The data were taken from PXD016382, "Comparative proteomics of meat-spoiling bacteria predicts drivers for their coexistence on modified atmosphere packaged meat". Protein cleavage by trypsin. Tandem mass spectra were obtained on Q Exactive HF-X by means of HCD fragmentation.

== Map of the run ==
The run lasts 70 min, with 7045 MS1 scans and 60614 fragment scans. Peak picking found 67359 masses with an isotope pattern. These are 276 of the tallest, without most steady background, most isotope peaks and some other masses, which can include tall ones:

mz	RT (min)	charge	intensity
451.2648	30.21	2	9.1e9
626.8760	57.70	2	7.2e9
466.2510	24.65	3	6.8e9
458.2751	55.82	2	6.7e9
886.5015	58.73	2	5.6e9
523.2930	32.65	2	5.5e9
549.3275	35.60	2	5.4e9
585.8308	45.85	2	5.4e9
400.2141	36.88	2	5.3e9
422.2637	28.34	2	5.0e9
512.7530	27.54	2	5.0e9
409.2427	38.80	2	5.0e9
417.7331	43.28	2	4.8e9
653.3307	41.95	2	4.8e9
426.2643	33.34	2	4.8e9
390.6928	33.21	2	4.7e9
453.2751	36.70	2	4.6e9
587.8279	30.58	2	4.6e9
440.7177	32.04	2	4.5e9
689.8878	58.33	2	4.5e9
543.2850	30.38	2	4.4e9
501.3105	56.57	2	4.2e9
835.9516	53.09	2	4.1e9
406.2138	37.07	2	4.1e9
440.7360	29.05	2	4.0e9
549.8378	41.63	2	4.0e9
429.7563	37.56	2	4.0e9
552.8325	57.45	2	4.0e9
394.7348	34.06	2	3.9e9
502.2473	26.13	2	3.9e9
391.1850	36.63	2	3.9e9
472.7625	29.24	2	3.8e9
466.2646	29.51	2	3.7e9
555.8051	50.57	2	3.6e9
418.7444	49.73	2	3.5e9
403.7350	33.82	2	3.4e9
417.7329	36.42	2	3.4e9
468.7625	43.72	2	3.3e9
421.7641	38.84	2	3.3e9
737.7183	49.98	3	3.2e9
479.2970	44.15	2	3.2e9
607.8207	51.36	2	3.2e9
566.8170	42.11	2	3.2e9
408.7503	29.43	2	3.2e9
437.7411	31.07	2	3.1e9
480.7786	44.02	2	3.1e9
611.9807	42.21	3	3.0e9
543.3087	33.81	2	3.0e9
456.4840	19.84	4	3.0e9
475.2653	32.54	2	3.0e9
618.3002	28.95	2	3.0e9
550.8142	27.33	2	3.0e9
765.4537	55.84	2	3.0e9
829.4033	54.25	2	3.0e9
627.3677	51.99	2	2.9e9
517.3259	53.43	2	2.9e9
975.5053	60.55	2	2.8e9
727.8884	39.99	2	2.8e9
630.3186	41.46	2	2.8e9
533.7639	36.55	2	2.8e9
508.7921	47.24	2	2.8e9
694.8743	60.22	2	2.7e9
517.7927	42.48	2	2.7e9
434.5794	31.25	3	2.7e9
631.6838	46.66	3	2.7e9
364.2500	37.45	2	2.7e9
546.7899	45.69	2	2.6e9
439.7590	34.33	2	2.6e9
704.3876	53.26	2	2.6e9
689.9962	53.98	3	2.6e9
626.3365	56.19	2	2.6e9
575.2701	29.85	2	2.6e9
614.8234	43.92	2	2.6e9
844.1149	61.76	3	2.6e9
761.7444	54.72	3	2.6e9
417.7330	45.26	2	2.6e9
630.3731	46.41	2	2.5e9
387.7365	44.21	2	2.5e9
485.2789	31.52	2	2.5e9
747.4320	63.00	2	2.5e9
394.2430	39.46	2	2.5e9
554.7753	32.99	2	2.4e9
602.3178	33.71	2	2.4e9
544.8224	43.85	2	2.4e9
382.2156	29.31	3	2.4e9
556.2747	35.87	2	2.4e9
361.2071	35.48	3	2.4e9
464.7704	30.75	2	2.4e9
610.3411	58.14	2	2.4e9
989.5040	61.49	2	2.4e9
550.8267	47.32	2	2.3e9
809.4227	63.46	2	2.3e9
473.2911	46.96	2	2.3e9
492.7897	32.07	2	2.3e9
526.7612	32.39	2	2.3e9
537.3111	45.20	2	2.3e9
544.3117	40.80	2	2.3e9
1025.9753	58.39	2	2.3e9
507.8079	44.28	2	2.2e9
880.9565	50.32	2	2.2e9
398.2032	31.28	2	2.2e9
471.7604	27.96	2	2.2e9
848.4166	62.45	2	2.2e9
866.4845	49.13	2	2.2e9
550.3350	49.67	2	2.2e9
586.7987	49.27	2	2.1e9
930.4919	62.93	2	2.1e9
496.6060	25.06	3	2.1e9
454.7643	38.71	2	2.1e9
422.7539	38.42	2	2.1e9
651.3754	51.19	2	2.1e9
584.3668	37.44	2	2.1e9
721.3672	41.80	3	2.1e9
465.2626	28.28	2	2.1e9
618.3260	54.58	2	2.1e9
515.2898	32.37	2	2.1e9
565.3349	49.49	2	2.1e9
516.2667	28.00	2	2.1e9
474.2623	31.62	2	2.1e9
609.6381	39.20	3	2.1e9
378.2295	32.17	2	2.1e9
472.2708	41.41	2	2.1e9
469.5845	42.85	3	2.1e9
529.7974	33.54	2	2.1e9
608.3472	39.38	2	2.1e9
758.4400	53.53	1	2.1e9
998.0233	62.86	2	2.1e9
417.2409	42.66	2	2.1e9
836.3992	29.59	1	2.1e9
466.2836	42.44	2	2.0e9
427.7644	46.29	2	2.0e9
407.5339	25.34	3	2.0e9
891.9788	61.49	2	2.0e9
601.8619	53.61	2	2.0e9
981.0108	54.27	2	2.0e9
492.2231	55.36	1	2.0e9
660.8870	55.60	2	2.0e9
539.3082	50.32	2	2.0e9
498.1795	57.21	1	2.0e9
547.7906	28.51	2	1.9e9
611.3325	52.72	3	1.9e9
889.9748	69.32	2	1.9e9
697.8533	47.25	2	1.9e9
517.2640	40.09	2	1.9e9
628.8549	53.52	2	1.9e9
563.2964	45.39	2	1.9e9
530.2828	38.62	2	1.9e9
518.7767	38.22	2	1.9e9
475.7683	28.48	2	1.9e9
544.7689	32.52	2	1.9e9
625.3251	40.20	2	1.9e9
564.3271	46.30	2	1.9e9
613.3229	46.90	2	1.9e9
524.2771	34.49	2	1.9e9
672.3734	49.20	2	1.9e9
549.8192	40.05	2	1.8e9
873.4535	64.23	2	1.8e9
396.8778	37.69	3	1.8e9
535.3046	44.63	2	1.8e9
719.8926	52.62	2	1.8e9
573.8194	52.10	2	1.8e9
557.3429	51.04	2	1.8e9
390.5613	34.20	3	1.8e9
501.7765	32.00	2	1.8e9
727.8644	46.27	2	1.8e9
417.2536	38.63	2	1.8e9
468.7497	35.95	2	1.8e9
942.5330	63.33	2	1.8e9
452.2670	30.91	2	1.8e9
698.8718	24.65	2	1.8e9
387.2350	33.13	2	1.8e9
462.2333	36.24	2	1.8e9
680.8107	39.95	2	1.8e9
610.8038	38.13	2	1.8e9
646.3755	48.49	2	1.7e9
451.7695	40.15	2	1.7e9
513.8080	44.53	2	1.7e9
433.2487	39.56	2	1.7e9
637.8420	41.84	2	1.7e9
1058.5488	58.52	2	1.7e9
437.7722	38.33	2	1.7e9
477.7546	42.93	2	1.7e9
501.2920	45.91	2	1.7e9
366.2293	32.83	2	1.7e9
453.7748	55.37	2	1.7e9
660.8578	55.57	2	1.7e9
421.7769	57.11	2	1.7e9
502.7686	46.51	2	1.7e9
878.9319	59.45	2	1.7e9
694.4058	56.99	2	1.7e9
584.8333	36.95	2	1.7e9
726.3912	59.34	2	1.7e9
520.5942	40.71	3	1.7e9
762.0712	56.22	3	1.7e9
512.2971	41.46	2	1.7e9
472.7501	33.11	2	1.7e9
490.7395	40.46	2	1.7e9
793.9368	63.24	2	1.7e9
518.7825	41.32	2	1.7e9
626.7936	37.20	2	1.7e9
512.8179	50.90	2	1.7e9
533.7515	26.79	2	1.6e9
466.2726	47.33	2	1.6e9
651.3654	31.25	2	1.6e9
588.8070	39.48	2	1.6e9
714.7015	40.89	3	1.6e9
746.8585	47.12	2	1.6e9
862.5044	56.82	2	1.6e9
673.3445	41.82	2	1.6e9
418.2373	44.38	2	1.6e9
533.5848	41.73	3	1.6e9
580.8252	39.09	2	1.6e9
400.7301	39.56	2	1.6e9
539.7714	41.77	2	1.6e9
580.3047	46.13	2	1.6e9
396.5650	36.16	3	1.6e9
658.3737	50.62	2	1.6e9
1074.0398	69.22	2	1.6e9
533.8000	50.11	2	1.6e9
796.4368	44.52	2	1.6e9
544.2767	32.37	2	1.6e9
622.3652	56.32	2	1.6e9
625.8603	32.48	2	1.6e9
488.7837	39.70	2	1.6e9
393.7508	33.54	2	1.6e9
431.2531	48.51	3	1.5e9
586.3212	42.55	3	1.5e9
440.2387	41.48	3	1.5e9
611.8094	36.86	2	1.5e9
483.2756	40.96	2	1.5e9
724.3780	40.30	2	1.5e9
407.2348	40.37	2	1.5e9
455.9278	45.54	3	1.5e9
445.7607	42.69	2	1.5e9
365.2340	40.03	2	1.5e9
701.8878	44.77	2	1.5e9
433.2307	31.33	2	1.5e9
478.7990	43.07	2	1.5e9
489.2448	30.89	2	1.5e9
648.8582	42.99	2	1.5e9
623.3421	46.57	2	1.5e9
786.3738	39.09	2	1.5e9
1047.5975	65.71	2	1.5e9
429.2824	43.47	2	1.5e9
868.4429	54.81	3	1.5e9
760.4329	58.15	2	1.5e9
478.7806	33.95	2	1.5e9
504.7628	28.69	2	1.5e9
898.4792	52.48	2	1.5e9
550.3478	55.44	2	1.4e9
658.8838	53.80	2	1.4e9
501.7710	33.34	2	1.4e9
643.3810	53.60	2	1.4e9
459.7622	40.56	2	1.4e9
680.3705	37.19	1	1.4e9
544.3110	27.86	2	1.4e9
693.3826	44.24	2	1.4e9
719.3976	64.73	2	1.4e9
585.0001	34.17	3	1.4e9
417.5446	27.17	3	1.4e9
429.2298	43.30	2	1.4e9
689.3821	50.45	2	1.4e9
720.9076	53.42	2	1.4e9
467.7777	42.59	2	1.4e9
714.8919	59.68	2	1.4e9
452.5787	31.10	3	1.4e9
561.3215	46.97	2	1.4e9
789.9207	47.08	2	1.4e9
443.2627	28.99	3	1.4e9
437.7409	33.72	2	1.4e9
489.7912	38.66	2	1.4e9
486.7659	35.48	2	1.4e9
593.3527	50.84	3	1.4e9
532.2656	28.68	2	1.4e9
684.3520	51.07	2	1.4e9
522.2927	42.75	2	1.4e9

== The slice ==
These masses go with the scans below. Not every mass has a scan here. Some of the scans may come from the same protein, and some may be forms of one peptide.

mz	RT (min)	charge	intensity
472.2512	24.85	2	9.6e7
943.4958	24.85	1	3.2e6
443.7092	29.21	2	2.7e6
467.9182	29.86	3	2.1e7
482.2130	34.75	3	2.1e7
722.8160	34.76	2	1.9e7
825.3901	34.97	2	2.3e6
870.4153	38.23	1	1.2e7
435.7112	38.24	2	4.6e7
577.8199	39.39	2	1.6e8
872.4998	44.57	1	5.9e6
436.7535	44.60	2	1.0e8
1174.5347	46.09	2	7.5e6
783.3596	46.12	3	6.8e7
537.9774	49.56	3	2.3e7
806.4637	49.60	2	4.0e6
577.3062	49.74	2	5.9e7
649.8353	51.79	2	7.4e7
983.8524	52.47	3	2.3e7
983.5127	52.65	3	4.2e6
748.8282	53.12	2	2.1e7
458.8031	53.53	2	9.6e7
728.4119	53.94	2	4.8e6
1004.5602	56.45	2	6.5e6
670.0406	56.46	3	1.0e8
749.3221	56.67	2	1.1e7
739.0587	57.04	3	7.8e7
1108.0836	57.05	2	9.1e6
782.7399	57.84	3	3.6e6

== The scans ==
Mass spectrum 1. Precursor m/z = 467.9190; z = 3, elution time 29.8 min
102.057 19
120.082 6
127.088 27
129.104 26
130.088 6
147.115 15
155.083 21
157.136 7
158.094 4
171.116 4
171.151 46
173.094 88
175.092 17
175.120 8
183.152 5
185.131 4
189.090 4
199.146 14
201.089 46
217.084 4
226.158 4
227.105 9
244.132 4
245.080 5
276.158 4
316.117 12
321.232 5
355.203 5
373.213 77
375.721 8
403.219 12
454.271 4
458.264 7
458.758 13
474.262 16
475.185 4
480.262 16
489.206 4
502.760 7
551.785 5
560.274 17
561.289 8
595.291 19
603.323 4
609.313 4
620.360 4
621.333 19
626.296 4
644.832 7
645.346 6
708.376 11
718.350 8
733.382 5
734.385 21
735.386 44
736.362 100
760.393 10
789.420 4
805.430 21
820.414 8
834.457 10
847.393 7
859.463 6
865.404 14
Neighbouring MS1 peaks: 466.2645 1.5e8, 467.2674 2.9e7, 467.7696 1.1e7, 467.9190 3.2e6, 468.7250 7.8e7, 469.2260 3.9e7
Hits: none found

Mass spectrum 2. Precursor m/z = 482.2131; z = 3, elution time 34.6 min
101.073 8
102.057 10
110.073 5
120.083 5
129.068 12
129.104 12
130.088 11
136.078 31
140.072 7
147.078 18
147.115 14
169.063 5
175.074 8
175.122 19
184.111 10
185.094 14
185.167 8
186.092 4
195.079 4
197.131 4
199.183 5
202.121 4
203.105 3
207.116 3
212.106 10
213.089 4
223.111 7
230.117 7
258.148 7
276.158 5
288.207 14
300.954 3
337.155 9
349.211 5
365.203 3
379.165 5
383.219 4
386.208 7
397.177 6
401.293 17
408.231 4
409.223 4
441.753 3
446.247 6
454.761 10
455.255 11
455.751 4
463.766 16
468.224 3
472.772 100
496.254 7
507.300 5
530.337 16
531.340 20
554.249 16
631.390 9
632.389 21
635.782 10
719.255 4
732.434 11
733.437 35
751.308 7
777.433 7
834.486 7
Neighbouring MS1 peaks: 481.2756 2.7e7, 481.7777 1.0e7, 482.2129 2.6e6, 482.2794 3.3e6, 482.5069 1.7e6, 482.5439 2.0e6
Hits:
- SSYGDDHMYIEK (90%)
Protein: biotin carboxylase (C122C_0889, A0A9Q3SXG6)
What each peak is: [(102.057, "immonium E"), (110.073, "immonium H"), (129.104, "y1-H2O"), (130.088, "y1-NH3"), (136.078, "immonium Y"), (147.078, "a2"), (147.115, "y1"), (175.074, "b2"), (258.148, "y2-H2O"), (276.158, "y2"), (468.224, "y7²⁺"), (554.249, "y9²⁺"), (635.782, "y10²⁺")]
Further peaks fit a co-eluting peptide: QTTTEILR (2+), giving y1 175.122, b2 230.117, y2 288.207, y3 401.293, y4 530.337, y5 631.390, y6 732.434

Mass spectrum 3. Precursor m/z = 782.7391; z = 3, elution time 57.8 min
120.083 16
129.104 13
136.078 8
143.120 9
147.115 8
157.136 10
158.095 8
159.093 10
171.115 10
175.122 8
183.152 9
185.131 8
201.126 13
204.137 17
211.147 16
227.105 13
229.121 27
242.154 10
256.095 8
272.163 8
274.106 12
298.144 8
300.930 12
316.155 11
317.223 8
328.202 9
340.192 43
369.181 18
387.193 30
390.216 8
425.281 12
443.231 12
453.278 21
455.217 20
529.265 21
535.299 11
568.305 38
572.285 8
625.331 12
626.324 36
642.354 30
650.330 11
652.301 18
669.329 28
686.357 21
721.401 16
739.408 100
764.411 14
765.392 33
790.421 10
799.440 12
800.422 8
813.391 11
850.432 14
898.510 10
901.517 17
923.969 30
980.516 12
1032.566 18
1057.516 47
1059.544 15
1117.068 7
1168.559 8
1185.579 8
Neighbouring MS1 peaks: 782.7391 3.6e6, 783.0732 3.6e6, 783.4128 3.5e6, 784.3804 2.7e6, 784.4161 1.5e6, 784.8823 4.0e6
Hits:
- IDSALFTGDKIQPFYDSMIGK (99%)
Protein: biotin carboxylase (C122C_0889, A0A9Q3SXG6)
What each peak is: [(120.083, "immonium F"), (129.104, "y1-H2O"), (136.078, "immonium Y"), (147.115, "y1"), (201.126, "a2"), (204.137, "y2"), (229.121, "b2"), (256.095, "int DSA-H2O"), (272.163, "int SAL"), (274.106, "int DSA"), (298.144, "b3-H2O"), (316.155, "b3"), (317.223, "y3"), (369.181, "b4-H2O"), (387.193, "b4"), (529.265, "y9²⁺"), (535.299, "y5"), (650.330, "y6"), (813.391, "y7"), (850.432, "y15²⁺"), (923.969, "y16²⁺"), (980.516, "y17²⁺"), (1057.516, "y9"), (1059.544, "y19²⁺"), (1117.068, "y20²⁺"), (1168.559, "y10-NH3"), (1185.579, "y10")]

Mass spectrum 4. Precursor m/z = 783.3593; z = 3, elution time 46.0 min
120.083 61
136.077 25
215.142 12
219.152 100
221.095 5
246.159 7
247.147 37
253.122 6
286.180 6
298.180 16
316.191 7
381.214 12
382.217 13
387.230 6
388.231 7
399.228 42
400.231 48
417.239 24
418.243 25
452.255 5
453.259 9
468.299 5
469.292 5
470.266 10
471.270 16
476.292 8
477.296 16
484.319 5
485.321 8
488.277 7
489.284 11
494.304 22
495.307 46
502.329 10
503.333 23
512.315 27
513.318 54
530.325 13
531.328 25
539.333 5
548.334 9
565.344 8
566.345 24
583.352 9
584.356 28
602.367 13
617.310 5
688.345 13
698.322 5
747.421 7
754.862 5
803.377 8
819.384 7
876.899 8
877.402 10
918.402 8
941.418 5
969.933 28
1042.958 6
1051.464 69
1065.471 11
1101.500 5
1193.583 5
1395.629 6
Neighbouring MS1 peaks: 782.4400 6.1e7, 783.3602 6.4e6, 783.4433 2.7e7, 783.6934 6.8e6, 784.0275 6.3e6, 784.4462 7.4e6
Hits:
- FVYGEDELSDKFDDAQNEAR (99%)
Protein: biotin carboxylase (C122C_0889, A0A9Q3SXG6)
What each peak is: [(120.083, "immonium F"), (136.077, "immonium Y"), (219.152, "a2"), (246.159, "y2"), (247.147, "b2"), (382.217, "a3"), (617.310, "y5"), (688.345, "y6"), (698.322, "y12²⁺"), (754.862, "y13²⁺"), (803.377, "y7"), (819.384, "y14²⁺"), (876.899, "y15²⁺"), (877.402, "y15²⁺ iso1"), (918.402, "y8"), (941.418, "y16²⁺"), (969.933, "y17²⁺"), (1042.958, "b18-H2O²⁺"), (1051.464, "y18²⁺"), (1065.471, "y9"), (1395.629, "y12")]

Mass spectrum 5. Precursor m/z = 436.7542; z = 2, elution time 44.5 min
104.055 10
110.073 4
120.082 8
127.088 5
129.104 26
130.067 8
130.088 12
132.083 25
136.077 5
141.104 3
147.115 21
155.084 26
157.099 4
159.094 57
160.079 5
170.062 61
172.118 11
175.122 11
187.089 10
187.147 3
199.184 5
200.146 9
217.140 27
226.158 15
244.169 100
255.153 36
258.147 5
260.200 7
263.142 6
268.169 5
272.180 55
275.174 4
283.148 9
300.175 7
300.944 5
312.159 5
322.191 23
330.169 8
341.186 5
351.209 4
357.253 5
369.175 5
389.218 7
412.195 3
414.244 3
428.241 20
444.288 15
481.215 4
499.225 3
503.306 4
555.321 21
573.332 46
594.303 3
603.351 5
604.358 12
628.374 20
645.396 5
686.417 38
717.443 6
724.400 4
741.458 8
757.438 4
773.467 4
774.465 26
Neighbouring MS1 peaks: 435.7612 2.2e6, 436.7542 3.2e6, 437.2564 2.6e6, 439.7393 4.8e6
Hits:
- WIESLPK (99%)
Protein: biotin carboxylase (C122C_0889, A0A9Q3SXG6)
What each peak is: [(129.104, "y1-H2O"), (130.088, "y1-NH3"), (147.115, "y1"), (159.094, "immonium W"), (226.158, "y2-H2O"), (244.169, "y2"), (272.180, "a2"), (300.175, "b2"), (312.159, "int IES-H2O"), (330.169, "int IES"), (357.253, "y3"), (428.241, "precursor-NH3²⁺"), (444.288, "y4"), (555.321, "y5-H2O"), (573.332, "y5"), (686.417, "y6")]

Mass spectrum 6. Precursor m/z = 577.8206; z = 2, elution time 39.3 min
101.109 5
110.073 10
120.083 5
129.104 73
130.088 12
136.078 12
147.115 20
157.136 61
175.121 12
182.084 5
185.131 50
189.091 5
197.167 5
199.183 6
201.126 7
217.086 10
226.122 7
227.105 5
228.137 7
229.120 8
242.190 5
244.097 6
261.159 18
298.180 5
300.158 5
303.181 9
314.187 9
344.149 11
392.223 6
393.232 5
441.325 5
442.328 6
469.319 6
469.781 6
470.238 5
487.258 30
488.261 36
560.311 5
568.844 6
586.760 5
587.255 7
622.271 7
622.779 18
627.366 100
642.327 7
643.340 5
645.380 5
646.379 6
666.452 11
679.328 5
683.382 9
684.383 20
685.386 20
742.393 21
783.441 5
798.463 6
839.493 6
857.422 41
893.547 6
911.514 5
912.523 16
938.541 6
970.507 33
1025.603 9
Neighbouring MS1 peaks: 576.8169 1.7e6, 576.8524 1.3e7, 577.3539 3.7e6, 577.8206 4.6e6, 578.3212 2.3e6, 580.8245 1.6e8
Hits:
- ALLDDPQVQR (99%)
Protein: biotin carboxylase (C122C_0889, A0A9Q3SXG6)
What each peak is: [(157.136, "a2"), (175.121, "y1"), (185.131, "b2"), (303.181, "y2"), (314.187, "y5²⁺"), (344.149, "int LDD"), (627.366, "y5"), (742.393, "y6"), (857.422, "y7"), (970.507, "y8")]

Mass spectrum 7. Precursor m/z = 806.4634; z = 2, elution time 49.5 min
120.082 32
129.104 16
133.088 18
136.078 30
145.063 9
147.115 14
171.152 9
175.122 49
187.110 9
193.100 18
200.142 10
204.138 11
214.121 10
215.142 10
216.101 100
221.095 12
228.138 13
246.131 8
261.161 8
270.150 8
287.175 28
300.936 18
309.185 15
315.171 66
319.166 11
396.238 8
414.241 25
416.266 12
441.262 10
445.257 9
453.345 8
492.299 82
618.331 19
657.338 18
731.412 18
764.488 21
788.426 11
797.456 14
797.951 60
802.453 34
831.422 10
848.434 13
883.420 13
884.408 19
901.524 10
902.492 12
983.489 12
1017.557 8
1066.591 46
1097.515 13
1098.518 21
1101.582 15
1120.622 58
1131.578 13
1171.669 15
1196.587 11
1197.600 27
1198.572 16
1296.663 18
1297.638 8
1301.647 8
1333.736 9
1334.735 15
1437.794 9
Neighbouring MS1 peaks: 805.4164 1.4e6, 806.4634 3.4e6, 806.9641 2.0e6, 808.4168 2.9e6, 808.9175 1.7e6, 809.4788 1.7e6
Hits:
- RANVPIIPGSDGFIR (90%)
Protein: biotin carboxylase (C122C_0889, A0A9Q3SXG6)
What each peak is: [(120.082, "immonium F"), (175.122, "y1"), (441.262, "b4"), (492.299, "y4"), (764.488, "b7"), (797.456, "precursor-H2O²⁺"), (797.951, "precursor-NH3²⁺"), (831.422, "y8-NH3"), (848.434, "y8"), (901.524, "b9-NH3"), (1120.622, "b11"), (1171.669, "y11"), (1437.794, "b14")]

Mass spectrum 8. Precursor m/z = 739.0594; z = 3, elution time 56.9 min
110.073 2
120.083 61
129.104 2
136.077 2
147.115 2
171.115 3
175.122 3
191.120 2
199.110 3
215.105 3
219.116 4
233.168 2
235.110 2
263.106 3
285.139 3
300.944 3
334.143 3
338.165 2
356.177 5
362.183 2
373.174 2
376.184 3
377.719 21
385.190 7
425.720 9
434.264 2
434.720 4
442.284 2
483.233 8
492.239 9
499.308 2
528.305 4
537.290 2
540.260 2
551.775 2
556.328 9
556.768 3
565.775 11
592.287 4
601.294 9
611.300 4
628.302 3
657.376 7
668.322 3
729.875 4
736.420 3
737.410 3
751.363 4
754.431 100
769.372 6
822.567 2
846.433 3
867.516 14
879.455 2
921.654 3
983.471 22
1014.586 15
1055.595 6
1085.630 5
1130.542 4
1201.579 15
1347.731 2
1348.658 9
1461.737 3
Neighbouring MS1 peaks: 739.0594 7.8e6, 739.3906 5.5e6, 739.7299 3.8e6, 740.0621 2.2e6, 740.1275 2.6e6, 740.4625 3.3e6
Hits:
- HFAPSAGTVDFAFLPTGGPGIR (99%)
Protein: biotin carboxylase (C122C_0889, A0A9Q3SXG6)
What each peak is: [(110.073, "immonium H"), (120.083, "immonium F"), (171.115, "int GI"), (175.122, "y1"), (191.120, "int FA-CO"), (199.110, "int PT"), (215.105, "int VD"), (219.116, "int FA"), (235.110, "int DF-CO"), (263.106, "int DF"), (285.139, "b2"), (334.143, "int DFA"), (338.165, "b3-H2O"), (356.177, "b3"), (373.174, "int GTVD"), (376.184, "b8-H2O²⁺"), (377.719, "y8²⁺"), (385.190, "b8²⁺"), (425.720, "b9-H2O²⁺"), (434.264, "y9²⁺"), (442.284, "y4"), (483.233, "b10-H2O²⁺"), (492.239, "b10²⁺"), (499.308, "y5"), (540.260, "b5"), (556.328, "y6"), (556.768, "b11-H2O²⁺"), (565.775, "b11²⁺"), (592.287, "b12-H2O²⁺"), (601.294, "b12²⁺"), (611.300, "b6"), (657.376, "y7"), (668.322, "b7"), (736.420, "y8-H2O"), (737.410, "y8-NH3"), (751.363, "b8-H2O"), (754.431, "y8"), (769.372, "b8"), (867.516, "y9"), (983.471, "b10"), (1014.586, "y10"), (1085.630, "y11"), (1130.542, "b11"), (1201.579, "b12"), (1347.731, "y13"), (1348.658, "b13"), (1461.737, "b14")]

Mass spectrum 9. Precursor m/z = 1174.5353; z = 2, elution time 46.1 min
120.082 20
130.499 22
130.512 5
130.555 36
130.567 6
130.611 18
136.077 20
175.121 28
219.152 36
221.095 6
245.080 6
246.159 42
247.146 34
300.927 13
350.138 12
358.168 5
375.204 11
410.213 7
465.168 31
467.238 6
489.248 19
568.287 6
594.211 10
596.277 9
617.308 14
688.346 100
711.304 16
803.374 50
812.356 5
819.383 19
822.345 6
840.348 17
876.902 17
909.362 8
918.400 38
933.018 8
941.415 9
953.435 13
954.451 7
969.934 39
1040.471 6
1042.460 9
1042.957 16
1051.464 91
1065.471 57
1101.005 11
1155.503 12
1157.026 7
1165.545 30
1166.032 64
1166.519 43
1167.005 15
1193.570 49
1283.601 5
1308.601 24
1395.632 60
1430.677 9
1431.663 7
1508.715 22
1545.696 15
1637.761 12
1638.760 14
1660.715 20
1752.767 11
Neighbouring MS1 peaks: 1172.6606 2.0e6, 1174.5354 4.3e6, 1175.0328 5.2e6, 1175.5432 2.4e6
The same neutral mass as scan 4, at another charge and at about the same time. Shared peaks include scan 4's y8, y9, y12, y14²⁺, y15²⁺, y16²⁺, y17²⁺ and y18²⁺.
Hits:
- FVYGEDELSDKFDDAQNEAR (99%)
Protein: biotin carboxylase (C122C_0889, A0A9Q3SXG6)
What each peak is: [(120.082, "immonium F"), (136.077, "immonium Y"), (175.121, "y1"), (219.152, "a2"), (221.095, "int YG"), (245.080, "int ED"), (246.159, "y2"), (247.146, "b2"), (350.138, "int YGE"), (358.168, "int DEL"), (375.204, "y3"), (410.213, "b3"), (465.168, "int YGED"), (467.238, "b4"), (489.248, "y4"), (568.287, "a5"), (596.277, "b5"), (617.308, "y5"), (688.346, "y6"), (711.304, "b6"), (803.374, "y7"), (812.356, "a7"), (819.383, "y14²⁺"), (822.345, "b7-H2O"), (840.348, "b7"), (876.902, "y15²⁺"), (918.400, "y8"), (941.415, "y16²⁺"), (953.435, "b8"), (969.934, "y17²⁺"), (1040.471, "b9"), (1042.460, "y18-H2O²⁺"), (1042.957, "b18-H2O²⁺"), (1051.464, "y18²⁺"), (1065.471, "y9"), (1101.005, "y19²⁺"), (1155.503, "b10"), (1166.032, "precursor-NH3²⁺"), (1193.570, "y10"), (1283.601, "b11"), (1308.601, "y11"), (1395.632, "y12"), (1430.677, "b12"), (1508.715, "y13"), (1545.696, "b13"), (1637.761, "y14"), (1638.760, "y14 iso1"), (1660.715, "b14"), (1752.767, "y15")]

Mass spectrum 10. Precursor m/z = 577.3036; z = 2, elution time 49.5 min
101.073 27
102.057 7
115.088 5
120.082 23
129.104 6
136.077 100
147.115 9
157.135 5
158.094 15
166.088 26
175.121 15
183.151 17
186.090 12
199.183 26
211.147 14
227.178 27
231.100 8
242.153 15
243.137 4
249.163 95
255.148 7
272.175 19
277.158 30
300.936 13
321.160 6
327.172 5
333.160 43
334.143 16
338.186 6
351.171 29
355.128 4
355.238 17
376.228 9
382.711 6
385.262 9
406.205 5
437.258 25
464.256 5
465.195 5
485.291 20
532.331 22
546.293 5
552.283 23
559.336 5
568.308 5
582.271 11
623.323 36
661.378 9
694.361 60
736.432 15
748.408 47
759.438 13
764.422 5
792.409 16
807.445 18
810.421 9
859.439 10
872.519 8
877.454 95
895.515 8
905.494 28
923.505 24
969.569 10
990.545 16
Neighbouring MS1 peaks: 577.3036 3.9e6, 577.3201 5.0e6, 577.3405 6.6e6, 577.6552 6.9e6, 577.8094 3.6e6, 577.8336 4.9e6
Hits:
- YLESEFLPR (99%)
Protein: biotin carboxylase (C122C_0889, A0A9Q3SXG6)
What each peak is: [(102.057, "immonium E"), (120.082, "immonium F"), (136.077, "immonium Y"), (158.094, "y1-NH3"), (175.121, "y1"), (183.151, "int LP-CO"), (211.147, "int LP"), (243.137, "int LE"), (249.163, "a2"), (255.148, "y2-NH3"), (272.175, "y2"), (277.158, "b2"), (385.262, "y3"), (406.205, "b3"), (532.331, "y4"), (661.378, "y5"), (748.408, "y6"), (859.439, "y7-H2O"), (877.454, "y7"), (990.545, "y8")]

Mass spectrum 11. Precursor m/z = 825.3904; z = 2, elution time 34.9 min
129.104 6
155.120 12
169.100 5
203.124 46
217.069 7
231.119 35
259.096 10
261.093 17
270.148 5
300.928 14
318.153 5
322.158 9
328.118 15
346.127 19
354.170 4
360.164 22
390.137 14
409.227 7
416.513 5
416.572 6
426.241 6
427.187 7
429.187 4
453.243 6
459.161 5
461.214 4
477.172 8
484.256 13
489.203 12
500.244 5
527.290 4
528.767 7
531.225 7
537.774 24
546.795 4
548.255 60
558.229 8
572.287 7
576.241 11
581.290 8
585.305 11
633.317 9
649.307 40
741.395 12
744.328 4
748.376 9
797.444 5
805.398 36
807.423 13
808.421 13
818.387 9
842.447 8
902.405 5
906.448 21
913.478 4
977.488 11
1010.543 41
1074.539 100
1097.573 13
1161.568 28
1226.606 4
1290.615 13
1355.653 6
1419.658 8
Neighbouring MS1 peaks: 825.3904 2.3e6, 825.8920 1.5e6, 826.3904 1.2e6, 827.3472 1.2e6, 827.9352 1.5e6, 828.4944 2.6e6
Hits:
- VMEESPATGVTPEM(ox)R (99%)
Protein: biotin carboxylase (C122C_0889, A0A9Q3SXG6)
What each peak is: [(169.100, "int PA"), (203.124, "a2"), (231.119, "b2"), (259.096, "int EE"), (261.093, "int ME"), (270.148, "int PAT"), (322.158, "y2"), (328.118, "int EES-H2O"), (346.127, "int EES"), (360.164, "b3"), (390.137, "int MEE"), (426.241, "int PATGV"), (461.214, "a4"), (477.172, "int MEES"), (484.256, "y4-CH4SO"), (489.203, "b4"), (527.290, "int PATGVT"), (528.767, "y10-H2O²⁺"), (531.225, "y4-NH3"), (537.774, "y10²⁺"), (548.255, "y4"), (558.229, "b5-H2O"), (572.287, "y11-H2O²⁺"), (576.241, "b5"), (581.290, "y11²⁺"), (585.305, "y5-CH4SO"), (649.307, "y5"), (741.395, "y7-CH4SO"), (744.328, "b7"), (748.376, "y6"), (805.398, "y7"), (842.447, "y8-CH4SO"), (902.405, "b9"), (906.448, "y8"), (977.488, "y9"), (1010.543, "y10-CH4SO"), (1074.539, "y10"), (1097.573, "y11-CH4SO"), (1161.568, "y11"), (1290.615, "y12"), (1355.653, "y13-CH4SO"), (1419.658, "y13")]

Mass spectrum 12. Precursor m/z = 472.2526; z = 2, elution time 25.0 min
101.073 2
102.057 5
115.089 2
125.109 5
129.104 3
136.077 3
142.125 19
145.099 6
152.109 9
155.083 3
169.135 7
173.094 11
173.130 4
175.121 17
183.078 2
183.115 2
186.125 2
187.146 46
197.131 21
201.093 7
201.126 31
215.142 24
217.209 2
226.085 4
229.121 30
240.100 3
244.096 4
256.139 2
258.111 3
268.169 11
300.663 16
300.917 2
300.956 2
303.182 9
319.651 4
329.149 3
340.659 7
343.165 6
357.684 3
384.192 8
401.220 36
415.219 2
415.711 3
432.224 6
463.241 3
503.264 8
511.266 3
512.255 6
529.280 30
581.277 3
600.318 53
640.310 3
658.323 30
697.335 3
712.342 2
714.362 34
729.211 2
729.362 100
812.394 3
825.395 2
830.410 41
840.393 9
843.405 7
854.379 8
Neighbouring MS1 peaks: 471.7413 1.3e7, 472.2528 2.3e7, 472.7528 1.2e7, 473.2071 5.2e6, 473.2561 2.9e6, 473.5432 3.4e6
Hits:
- LTAEQPER (99%)
Protein: biotin carboxylase (C122C_0889, A0A9Q3SXG6)
What each peak is: [(101.073, "immonium Q"), (102.057, "immonium E"), (145.099, "int TA-CO"), (155.083, "int TA-H2O"), (173.094, "int TA"), (175.121, "y1"), (187.146, "a2"), (197.131, "b2-H2O"), (215.142, "b2"), (240.100, "int EQ-H2O"), (256.139, "y4-H2O²⁺"), (258.111, "int EQ"), (268.169, "b3-H2O"), (329.149, "int AEQ"), (384.192, "y3-NH3"), (401.220, "y3"), (415.711, "y7²⁺"), (511.266, "y4-H2O"), (512.255, "y4-NH3"), (529.280, "y4"), (640.310, "y5-H2O"), (658.323, "y5"), (729.362, "y6"), (812.394, "y7-H2O"), (830.410, "y7")]

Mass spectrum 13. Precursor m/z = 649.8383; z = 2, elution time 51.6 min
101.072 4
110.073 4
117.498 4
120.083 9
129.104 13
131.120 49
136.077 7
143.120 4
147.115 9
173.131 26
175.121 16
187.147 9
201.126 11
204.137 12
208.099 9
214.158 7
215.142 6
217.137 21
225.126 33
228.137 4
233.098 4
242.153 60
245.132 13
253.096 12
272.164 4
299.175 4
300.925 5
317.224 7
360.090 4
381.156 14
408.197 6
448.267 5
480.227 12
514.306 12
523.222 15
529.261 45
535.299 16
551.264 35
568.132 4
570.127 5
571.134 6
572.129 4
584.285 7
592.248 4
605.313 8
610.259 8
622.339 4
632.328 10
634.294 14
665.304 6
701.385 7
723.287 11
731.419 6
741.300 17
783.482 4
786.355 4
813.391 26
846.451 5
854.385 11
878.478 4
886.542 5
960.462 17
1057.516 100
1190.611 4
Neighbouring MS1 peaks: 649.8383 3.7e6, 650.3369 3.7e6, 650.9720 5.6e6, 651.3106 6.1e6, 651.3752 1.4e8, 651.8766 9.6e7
Compared with scan 3, this peptide measures about 1047.53 Da lighter. The peaks in common include scan 3's y1, y2, y3, y5, y7, y9 and y9²⁺.
Hits:
- IQPFYDSMIGK (90%)
Protein: biotin carboxylase (C122C_0889, A0A9Q3SXG6)
What each peak is: [(101.072, "immonium Q"), (120.083, "immonium F"), (129.104, "y1-H2O"), (136.077, "immonium Y"), (147.115, "y1"), (204.137, "y2"), (214.158, "a2"), (217.137, "int PF-CO"), (225.126, "b2-NH3"), (242.153, "b2"), (245.132, "int PF"), (317.224, "y3"), (408.197, "int PFY"), (448.267, "y4"), (523.222, "int PFYD"), (529.261, "y9²⁺"), (535.299, "y5"), (584.285, "y10-H2O²⁺"), (610.259, "int PFYDS"), (741.300, "int PFYDSM"), (813.391, "y7"), (960.462, "y8"), (1057.516, "y9")]

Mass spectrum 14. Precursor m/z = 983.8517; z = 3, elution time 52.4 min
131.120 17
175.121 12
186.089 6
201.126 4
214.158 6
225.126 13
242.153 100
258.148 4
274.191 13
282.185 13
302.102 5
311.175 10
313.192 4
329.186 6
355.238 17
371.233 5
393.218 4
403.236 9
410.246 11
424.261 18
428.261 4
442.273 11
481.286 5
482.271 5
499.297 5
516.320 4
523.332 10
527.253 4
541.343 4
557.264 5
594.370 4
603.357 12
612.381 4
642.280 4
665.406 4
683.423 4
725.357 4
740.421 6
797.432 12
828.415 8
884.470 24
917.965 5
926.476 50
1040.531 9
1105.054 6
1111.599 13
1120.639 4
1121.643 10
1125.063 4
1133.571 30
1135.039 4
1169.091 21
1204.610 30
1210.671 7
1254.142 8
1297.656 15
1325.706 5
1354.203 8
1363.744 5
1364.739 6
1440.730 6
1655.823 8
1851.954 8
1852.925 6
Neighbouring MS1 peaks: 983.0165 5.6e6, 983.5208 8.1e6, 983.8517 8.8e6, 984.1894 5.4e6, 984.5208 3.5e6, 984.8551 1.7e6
Hits:
- LQISVAAGEDLPVSQDDVQVSGHSIEVR as its M+1 isotope (99%)
Protein: biotin carboxylase (C122C_0889, A0A9Q3SXG6)
What each peak is: [(175.121, "y1"), (201.126, "int IS"), (214.158, "a2"), (225.126, "b2-NH3"), (242.153, "b2"), (258.148, "int SVA"), (274.191, "y2"), (302.102, "int GED"), (311.175, "int QIS-H2O"), (329.186, "int QIS"), (355.238, "b3"), (371.233, "int ISVA"), (403.236, "y3"), (424.261, "b4-H2O"), (442.273, "b4"), (499.297, "y4-NH3"), (516.320, "y4"), (523.332, "b5-H2O"), (527.253, "int PVSQD"), (541.343, "b5"), (594.370, "b6-H2O"), (603.357, "y5"), (612.381, "b6"), (642.280, "int PVSQDD"), (665.406, "b7-H2O"), (683.423, "b7"), (740.421, "y6"), (797.432, "y7"), (828.415, "y15²⁺"), (884.470, "y8"), (917.965, "y17-NH3²⁺"), (926.476, "y17²⁺"), (1040.531, "y19²⁺"), (1105.054, "y20²⁺"), (1111.599, "y10"), (1125.063, "y21-NH3²⁺"), (1133.571, "y21²⁺"), (1169.091, "y22²⁺"), (1204.610, "y23²⁺"), (1210.671, "y11"), (1254.142, "y24²⁺"), (1297.656, "y25²⁺"), (1325.706, "y12"), (1354.203, "y26²⁺"), (1363.744, "b14-NH3"), (1364.739, "b14-NH3 iso1"), (1440.730, "y13"), (1655.823, "y15"), (1851.954, "y17")]

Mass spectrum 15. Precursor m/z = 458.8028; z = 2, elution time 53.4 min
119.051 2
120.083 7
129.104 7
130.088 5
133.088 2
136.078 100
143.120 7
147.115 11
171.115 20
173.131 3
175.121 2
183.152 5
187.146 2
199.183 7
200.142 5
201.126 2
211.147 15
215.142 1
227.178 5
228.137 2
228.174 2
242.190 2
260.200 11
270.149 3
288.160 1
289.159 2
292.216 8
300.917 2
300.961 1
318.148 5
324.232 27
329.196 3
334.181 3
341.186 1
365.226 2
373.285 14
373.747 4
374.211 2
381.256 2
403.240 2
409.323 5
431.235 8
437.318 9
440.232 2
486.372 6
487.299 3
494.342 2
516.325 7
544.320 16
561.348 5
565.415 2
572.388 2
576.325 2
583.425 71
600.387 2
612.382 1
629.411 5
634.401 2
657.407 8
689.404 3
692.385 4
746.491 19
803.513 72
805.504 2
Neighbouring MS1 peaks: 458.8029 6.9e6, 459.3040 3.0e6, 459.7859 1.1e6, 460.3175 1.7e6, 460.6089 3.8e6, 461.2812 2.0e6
Hits:
- IGYPLLLK (99%)
Protein: biotin carboxylase (C122C_0889, A0A9Q3SXG6)
What each peak is: [(129.104, "y1-H2O"), (130.088, "y1-NH3"), (136.078, "immonium Y"), (143.120, "a2"), (147.115, "y1"), (171.115, "b2"), (183.152, "int PL-CO"), (199.183, "int LL-CO"), (211.147, "int PL"), (227.178, "int LL"), (242.190, "y2-H2O"), (260.200, "y2"), (292.216, "y5²⁺"), (318.148, "int GYP"), (324.232, "int PLL"), (334.181, "b3"), (373.285, "y3"), (373.747, "y6²⁺"), (374.211, "int YPL"), (403.240, "a4"), (431.235, "b4"), (437.318, "int PLLL"), (486.372, "y4"), (487.299, "int YPLL"), (516.325, "a5"), (544.320, "b5"), (583.425, "y5"), (629.411, "a6"), (657.407, "b6"), (746.491, "y6"), (803.513, "y7")]

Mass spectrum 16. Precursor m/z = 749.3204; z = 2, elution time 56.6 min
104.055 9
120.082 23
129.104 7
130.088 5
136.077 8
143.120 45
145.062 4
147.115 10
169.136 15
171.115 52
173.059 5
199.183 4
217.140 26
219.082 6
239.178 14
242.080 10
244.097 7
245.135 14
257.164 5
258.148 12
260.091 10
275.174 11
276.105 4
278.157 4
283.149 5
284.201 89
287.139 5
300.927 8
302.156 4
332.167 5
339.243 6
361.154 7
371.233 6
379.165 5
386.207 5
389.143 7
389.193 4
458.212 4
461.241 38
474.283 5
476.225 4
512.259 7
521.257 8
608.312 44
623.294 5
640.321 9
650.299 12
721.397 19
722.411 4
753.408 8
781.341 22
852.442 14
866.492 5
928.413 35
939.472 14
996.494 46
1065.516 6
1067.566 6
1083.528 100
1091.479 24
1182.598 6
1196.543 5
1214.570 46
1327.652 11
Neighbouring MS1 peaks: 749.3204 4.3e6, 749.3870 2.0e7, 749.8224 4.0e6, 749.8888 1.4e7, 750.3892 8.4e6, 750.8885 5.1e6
Hits:
- N(deam)GSFYFMEMNTR (98%)
Protein: biotin carboxylase (C122C_0889, A0A9Q3SXG6)
What each peak is: [(104.055, "immonium M"), (120.082, "immonium F"), (136.077, "immonium Y"), (145.062, "a2"), (173.059, "b2"), (242.080, "b3-H2O"), (260.091, "b3"), (521.257, "y4"), (650.299, "y5"), (781.341, "y6"), (928.413, "y7"), (1091.479, "y8")]

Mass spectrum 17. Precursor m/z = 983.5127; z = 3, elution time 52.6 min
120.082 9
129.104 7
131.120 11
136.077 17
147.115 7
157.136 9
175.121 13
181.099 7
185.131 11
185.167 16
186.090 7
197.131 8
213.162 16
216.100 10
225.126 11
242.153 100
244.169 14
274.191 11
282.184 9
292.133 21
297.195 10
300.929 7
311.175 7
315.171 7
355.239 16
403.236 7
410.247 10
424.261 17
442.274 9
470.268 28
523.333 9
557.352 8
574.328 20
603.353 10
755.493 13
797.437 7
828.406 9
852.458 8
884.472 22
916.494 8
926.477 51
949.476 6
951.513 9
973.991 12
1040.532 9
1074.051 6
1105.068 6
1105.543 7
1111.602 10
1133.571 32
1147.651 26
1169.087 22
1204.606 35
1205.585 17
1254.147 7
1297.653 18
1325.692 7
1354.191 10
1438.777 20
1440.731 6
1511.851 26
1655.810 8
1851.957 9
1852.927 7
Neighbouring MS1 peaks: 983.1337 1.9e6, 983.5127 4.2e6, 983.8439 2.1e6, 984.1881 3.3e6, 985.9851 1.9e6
Hits:
- LQISVAAGEDLPVSQDDVQVSGHSIEVR (99%)
Protein: biotin carboxylase (C122C_0889, A0A9Q3SXG6)
What each peak is: [(175.121, "y1"), (197.131, "int PV"), (216.100, "int SQ"), (225.126, "b2-NH3"), (242.153, "b2"), (274.191, "y2"), (315.171, "int VSQ"), (355.239, "b3"), (403.236, "y3"), (424.261, "b4-H2O"), (442.274, "b4"), (523.333, "b5-H2O"), (603.353, "y5"), (797.437, "y7"), (828.406, "y15²⁺"), (852.458, "b9-NH3"), (884.472, "y8"), (926.477, "y17²⁺"), (1040.532, "y19²⁺"), (1105.068, "y20²⁺"), (1111.602, "y10"), (1133.571, "y21²⁺"), (1169.087, "y22²⁺"), (1204.606, "y23²⁺"), (1254.147, "y24²⁺"), (1297.653, "y25²⁺"), (1325.692, "y12"), (1354.191, "y26²⁺"), (1440.731, "y13"), (1655.810, "y15"), (1851.957, "y17")]

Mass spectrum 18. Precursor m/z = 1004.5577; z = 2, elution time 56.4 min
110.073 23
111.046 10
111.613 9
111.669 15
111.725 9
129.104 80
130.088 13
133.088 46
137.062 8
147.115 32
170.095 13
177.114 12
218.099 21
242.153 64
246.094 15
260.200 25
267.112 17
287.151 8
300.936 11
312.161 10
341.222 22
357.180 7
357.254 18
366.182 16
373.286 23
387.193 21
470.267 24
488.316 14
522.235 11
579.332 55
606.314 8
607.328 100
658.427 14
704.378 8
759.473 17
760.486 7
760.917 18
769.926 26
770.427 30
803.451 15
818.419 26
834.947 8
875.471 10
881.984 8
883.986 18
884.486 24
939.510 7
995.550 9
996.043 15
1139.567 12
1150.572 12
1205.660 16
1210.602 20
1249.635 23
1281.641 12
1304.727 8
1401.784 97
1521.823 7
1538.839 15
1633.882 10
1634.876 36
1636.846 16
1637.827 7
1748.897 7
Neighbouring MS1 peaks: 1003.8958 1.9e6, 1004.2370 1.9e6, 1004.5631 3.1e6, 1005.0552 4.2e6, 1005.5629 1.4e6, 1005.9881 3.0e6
Hits:
- IQVEHPVSEMVTGLDLIK (99%)
Protein: biotin carboxylase (C122C_0889, A0A9Q3SXG6)
What each peak is: [(110.073, "immonium H"), (129.104, "y1-H2O"), (130.088, "y1-NH3"), (147.115, "y1"), (242.153, "b2"), (260.200, "y2"), (267.112, "int EH"), (341.222, "b3"), (357.180, "int QVE"), (366.182, "int VEH"), (373.286, "y3"), (387.193, "int TGLD"), (470.267, "b4"), (488.316, "y4"), (579.332, "a5"), (607.328, "b5"), (658.427, "y6"), (704.378, "b6"), (759.473, "y7"), (760.917, "y14-H2O²⁺"), (769.926, "y14²⁺"), (770.427, "y14²⁺ iso1"), (803.451, "b7"), (818.419, "b15²⁺"), (875.471, "y16-NH3²⁺"), (883.986, "y16²⁺"), (884.486, "y16²⁺ iso1"), (995.550, "precursor-H2O²⁺"), (996.043, "precursor-NH3²⁺"), (1150.572, "b10"), (1205.660, "y11"), (1249.635, "b11"), (1304.727, "y12"), (1401.784, "y13"), (1521.823, "y14-NH3"), (1538.839, "y14"), (1748.897, "b16")]

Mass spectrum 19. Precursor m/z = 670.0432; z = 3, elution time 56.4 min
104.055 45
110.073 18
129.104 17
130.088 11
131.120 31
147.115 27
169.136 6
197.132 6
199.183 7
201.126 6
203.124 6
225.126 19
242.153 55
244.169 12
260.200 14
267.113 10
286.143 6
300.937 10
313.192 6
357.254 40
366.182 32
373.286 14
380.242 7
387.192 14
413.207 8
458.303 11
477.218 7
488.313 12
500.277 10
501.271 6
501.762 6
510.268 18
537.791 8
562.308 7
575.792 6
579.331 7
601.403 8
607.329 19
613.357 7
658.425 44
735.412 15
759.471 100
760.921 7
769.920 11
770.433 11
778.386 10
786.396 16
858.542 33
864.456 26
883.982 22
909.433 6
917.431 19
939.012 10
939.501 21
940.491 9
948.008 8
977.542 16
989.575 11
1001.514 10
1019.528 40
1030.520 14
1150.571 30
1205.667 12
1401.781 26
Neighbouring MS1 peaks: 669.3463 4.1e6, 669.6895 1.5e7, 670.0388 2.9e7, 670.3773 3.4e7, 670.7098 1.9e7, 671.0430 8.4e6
The same neutral mass as scan 18, at another charge and at about the same time. Recurring here: that scan's y3, y4, y6, y7, y11, y13, y14²⁺ and y16²⁺.
Hits:
- IQVEHPVSEMVTGLDLIK (99%)
Protein: biotin carboxylase (C122C_0889, A0A9Q3SXG6)
What each peak is: [(104.055, "immonium M"), (110.073, "immonium H"), (129.104, "y1-H2O"), (130.088, "y1-NH3"), (147.115, "y1"), (169.136, "int PV-CO"), (197.132, "int PV"), (201.126, "int VT"), (225.126, "b2-NH3"), (242.153, "b2"), (260.200, "y2"), (267.113, "int EH"), (286.143, "int GLD"), (366.182, "int VEH"), (373.286, "y3"), (380.242, "y7²⁺"), (387.192, "int TGLD"), (413.207, "int PVSE"), (488.313, "y4"), (510.268, "b9²⁺"), (575.792, "b10²⁺"), (579.331, "a5"), (601.403, "y5"), (607.329, "b5"), (658.425, "y6"), (759.471, "y7"), (760.921, "y14-H2O²⁺"), (769.920, "y14²⁺"), (858.542, "y8"), (883.982, "y16²⁺"), (939.012, "y17-H2O²⁺"), (939.501, "y17-NH3²⁺"), (948.008, "y17²⁺"), (989.575, "y9"), (1001.514, "b9-H2O"), (1019.528, "b9"), (1150.571, "b10"), (1205.667, "y11"), (1401.781, "y13")]

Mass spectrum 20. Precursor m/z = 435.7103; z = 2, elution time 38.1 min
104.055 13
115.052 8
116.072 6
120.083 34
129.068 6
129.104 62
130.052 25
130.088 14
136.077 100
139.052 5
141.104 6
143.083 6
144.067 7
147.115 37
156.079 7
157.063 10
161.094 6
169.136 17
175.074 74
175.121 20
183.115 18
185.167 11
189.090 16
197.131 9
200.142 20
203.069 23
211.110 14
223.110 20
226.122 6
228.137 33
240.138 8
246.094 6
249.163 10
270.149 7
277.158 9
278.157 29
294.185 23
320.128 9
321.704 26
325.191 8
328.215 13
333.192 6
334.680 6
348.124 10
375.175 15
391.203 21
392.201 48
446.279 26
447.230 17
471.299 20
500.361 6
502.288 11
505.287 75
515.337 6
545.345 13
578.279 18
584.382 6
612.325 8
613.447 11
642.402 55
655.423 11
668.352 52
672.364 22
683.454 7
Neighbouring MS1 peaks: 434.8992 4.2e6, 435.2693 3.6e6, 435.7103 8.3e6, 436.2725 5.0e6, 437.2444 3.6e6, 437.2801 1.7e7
Hits:
- DSYLNMK (99%)
Protein: biotin carboxylase (C122C_0889, A0A9Q3SXG6)
What each peak is: [(104.055, "immonium M"), (129.104, "y1-H2O"), (130.088, "y1-NH3"), (136.077, "immonium Y"), (147.115, "y1"), (175.074, "a2"), (203.069, "b2"), (278.157, "y2"), (334.680, "y5²⁺"), (348.124, "b3-H2O"), (375.175, "y3-NH3"), (391.203, "int YLN"), (392.201, "y3"), (505.287, "y4"), (668.352, "y5")]

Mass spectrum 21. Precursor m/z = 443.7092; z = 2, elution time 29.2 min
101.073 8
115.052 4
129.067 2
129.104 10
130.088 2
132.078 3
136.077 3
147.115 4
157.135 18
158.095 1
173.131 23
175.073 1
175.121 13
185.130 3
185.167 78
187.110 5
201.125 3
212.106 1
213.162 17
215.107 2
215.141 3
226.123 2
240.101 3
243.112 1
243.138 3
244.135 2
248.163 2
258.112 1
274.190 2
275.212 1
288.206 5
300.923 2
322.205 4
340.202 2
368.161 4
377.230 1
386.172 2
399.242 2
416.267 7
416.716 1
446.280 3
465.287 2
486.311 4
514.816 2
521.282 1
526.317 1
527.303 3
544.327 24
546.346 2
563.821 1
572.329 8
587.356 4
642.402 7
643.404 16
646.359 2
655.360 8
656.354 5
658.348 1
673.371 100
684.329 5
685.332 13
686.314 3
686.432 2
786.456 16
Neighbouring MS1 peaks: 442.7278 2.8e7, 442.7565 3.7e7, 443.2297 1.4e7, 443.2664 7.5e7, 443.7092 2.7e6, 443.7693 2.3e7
Hits:
- DSYLNM(ox)K (90%)
Protein: biotin carboxylase (C122C_0889, A0A9Q3SXG6)
What each peak is: [(129.104, "y1-H2O"), (130.088, "y1-NH3"), (136.077, "immonium Y"), (147.115, "y1"), (175.073, "a2"), (521.282, "y4"), (684.329, "y5")]

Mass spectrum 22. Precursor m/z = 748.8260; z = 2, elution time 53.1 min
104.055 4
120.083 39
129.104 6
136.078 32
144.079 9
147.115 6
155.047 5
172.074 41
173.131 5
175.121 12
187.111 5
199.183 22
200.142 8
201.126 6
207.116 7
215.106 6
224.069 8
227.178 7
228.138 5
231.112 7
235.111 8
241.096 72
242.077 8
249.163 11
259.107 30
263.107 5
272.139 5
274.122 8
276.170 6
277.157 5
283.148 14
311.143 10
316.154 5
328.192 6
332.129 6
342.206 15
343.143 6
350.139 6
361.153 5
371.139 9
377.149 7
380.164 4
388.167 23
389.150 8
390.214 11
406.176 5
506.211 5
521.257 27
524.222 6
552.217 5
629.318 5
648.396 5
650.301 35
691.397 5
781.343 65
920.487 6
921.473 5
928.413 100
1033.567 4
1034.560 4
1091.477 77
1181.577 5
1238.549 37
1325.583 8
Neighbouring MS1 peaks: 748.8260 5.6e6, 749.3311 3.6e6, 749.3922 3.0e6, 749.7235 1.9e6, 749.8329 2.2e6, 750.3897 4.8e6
Relative to scan 16, the neutral mass is about 0.99 Da lighter. The peaks in common include scan 16's y4, y5, y6, y7 and y8. Moved by the same mass: scan 16's b2 to 172.074, b3 to 259.107.
Hits:
- NGSFYFMEMNTR (99%)
Protein: biotin carboxylase (C122C_0889, A0A9Q3SXG6)
What each peak is: [(104.055, "immonium M"), (120.083, "immonium F"), (136.078, "immonium Y"), (144.079, "a2"), (155.047, "b2-NH3"), (172.074, "b2"), (175.121, "y1"), (207.116, "int SF-CO"), (231.112, "a3"), (235.111, "int SF"), (241.096, "b3-H2O"), (259.107, "b3"), (276.170, "y2"), (283.148, "int FY-CO"), (311.143, "int FY"), (388.167, "b4-H2O"), (389.150, "b4-NH3"), (390.214, "y3"), (406.176, "b4"), (521.257, "y4"), (552.217, "b5-NH3"), (650.301, "y5"), (781.343, "y6"), (928.413, "y7"), (1091.477, "y8"), (1238.549, "y9"), (1325.583, "y10")]

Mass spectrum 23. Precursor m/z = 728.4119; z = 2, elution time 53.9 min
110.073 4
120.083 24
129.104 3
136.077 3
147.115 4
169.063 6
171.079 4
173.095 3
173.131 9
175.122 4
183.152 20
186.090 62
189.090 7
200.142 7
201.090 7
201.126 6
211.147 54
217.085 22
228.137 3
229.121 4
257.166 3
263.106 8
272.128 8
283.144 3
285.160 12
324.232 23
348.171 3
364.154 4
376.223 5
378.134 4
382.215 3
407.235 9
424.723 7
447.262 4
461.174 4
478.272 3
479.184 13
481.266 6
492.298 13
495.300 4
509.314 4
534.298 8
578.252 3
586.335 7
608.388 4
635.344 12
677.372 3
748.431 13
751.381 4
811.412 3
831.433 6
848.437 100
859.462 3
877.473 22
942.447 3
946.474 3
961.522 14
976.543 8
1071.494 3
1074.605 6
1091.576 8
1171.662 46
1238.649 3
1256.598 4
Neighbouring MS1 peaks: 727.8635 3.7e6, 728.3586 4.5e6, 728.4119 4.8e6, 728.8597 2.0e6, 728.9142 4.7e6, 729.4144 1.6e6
Against scan 7, this peptide measures about 156.10 Da lighter. Shared peaks include scan 7's y1, y4, y8 and y11. Shifted by that mass: that scan's b4 to 285.160 (b3 here), b7 to 608.388 (b6 here).
Hits:
- ANVPIIPGSDGFIR (99%)
Protein: biotin carboxylase (C122C_0889, A0A9Q3SXG6)
What each peak is: [(120.083, "immonium F"), (169.063, "b2-NH3"), (175.122, "y1"), (183.152, "int PI-CO"), (186.090, "b2"), (211.147, "int PI"), (257.166, "a3"), (285.160, "b3"), (324.232, "int PII"), (382.215, "b4"), (424.723, "y8²⁺"), (478.272, "b5-NH3"), (481.266, "y9²⁺"), (492.298, "y4"), (495.300, "b5"), (586.335, "y11²⁺"), (608.388, "b6"), (751.381, "y7"), (848.437, "y8"), (961.522, "y9"), (1074.605, "y10"), (1171.662, "y11")]
Further peaks fit a co-eluting peptide: TDFDVELTSAGTAK (2+), giving y1 147.115, b2 217.085, b3 364.154, y4 376.223, y5 447.262, b4 479.184, y6 534.298, b5 578.252, y7 635.344, y8 748.431, y9 877.473, y10 976.543, y11 1091.576, y12 1238.649

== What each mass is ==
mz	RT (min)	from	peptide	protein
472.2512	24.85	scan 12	LTAEQPER	biotin carboxylase (A0A9Q3SXG6)
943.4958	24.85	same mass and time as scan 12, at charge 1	LTAEQPER	biotin carboxylase (A0A9Q3SXG6)
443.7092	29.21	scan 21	DSYLNM(ox)K	biotin carboxylase (A0A9Q3SXG6)
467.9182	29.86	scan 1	unknown	-
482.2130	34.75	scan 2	SSYGDDHMYIEK	biotin carboxylase (A0A9Q3SXG6)
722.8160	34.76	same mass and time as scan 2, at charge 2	SSYGDDHMYIEK	biotin carboxylase (A0A9Q3SXG6)
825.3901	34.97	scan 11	VMEESPATGVTPEM(ox)R	biotin carboxylase (A0A9Q3SXG6)
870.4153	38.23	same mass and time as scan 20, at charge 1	DSYLNMK	biotin carboxylase (A0A9Q3SXG6)
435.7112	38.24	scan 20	DSYLNMK	biotin carboxylase (A0A9Q3SXG6)
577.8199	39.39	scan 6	ALLDDPQVQR	biotin carboxylase (A0A9Q3SXG6)
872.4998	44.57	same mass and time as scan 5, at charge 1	WIESLPK	biotin carboxylase (A0A9Q3SXG6)
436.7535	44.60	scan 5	WIESLPK	biotin carboxylase (A0A9Q3SXG6)
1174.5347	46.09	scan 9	FVYGEDELSDKFDDAQNEAR	biotin carboxylase (A0A9Q3SXG6)
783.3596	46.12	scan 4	FVYGEDELSDKFDDAQNEAR	biotin carboxylase (A0A9Q3SXG6)
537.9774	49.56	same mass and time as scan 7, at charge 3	RANVPIIPGSDGFIR	biotin carboxylase (A0A9Q3SXG6)
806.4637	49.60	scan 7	RANVPIIPGSDGFIR	biotin carboxylase (A0A9Q3SXG6)
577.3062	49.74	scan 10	YLESEFLPR	biotin carboxylase (A0A9Q3SXG6)
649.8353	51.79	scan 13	IQPFYDSMIGK	biotin carboxylase (A0A9Q3SXG6)
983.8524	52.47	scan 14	LQISVAAGEDLPVSQDDVQVSGHSIEVR as its M+1 isotope	biotin carboxylase (A0A9Q3SXG6)
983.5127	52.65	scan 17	LQISVAAGEDLPVSQDDVQVSGHSIEVR	biotin carboxylase (A0A9Q3SXG6)
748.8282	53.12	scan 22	NGSFYFMEMNTR	biotin carboxylase (A0A9Q3SXG6)
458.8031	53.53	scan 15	IGYPLLLK	biotin carboxylase (A0A9Q3SXG6)
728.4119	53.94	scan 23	ANVPIIPGSDGFIR	biotin carboxylase (A0A9Q3SXG6)
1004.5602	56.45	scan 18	IQVEHPVSEMVTGLDLIK	biotin carboxylase (A0A9Q3SXG6)
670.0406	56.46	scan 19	IQVEHPVSEMVTGLDLIK	biotin carboxylase (A0A9Q3SXG6)
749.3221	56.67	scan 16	N(deam)GSFYFMEMNTR	biotin carboxylase (A0A9Q3SXG6)
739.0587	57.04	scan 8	HFAPSAGTVDFAFLPTGGPGIR	biotin carboxylase (A0A9Q3SXG6)
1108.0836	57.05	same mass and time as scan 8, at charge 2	HFAPSAGTVDFAFLPTGGPGIR	biotin carboxylase (A0A9Q3SXG6)
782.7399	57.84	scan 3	IDSALFTGDKIQPFYDSMIGK	biotin carboxylase (A0A9Q3SXG6)

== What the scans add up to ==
- Scans 2, 3, 4, 5, 6, 7, 8, 9, 10, 11, 12, 13, 14, 15, 16, 17, 18, 19, 20, 21, 22 and 23: 17 peptides of biotin carboxylase (C122C_0889, A0A9Q3SXG6). These scans cover residues 58-64, 125-139, 151-158, 170-201, 238-252, 281-389, 425-434 and 441-456 of its 458 residues.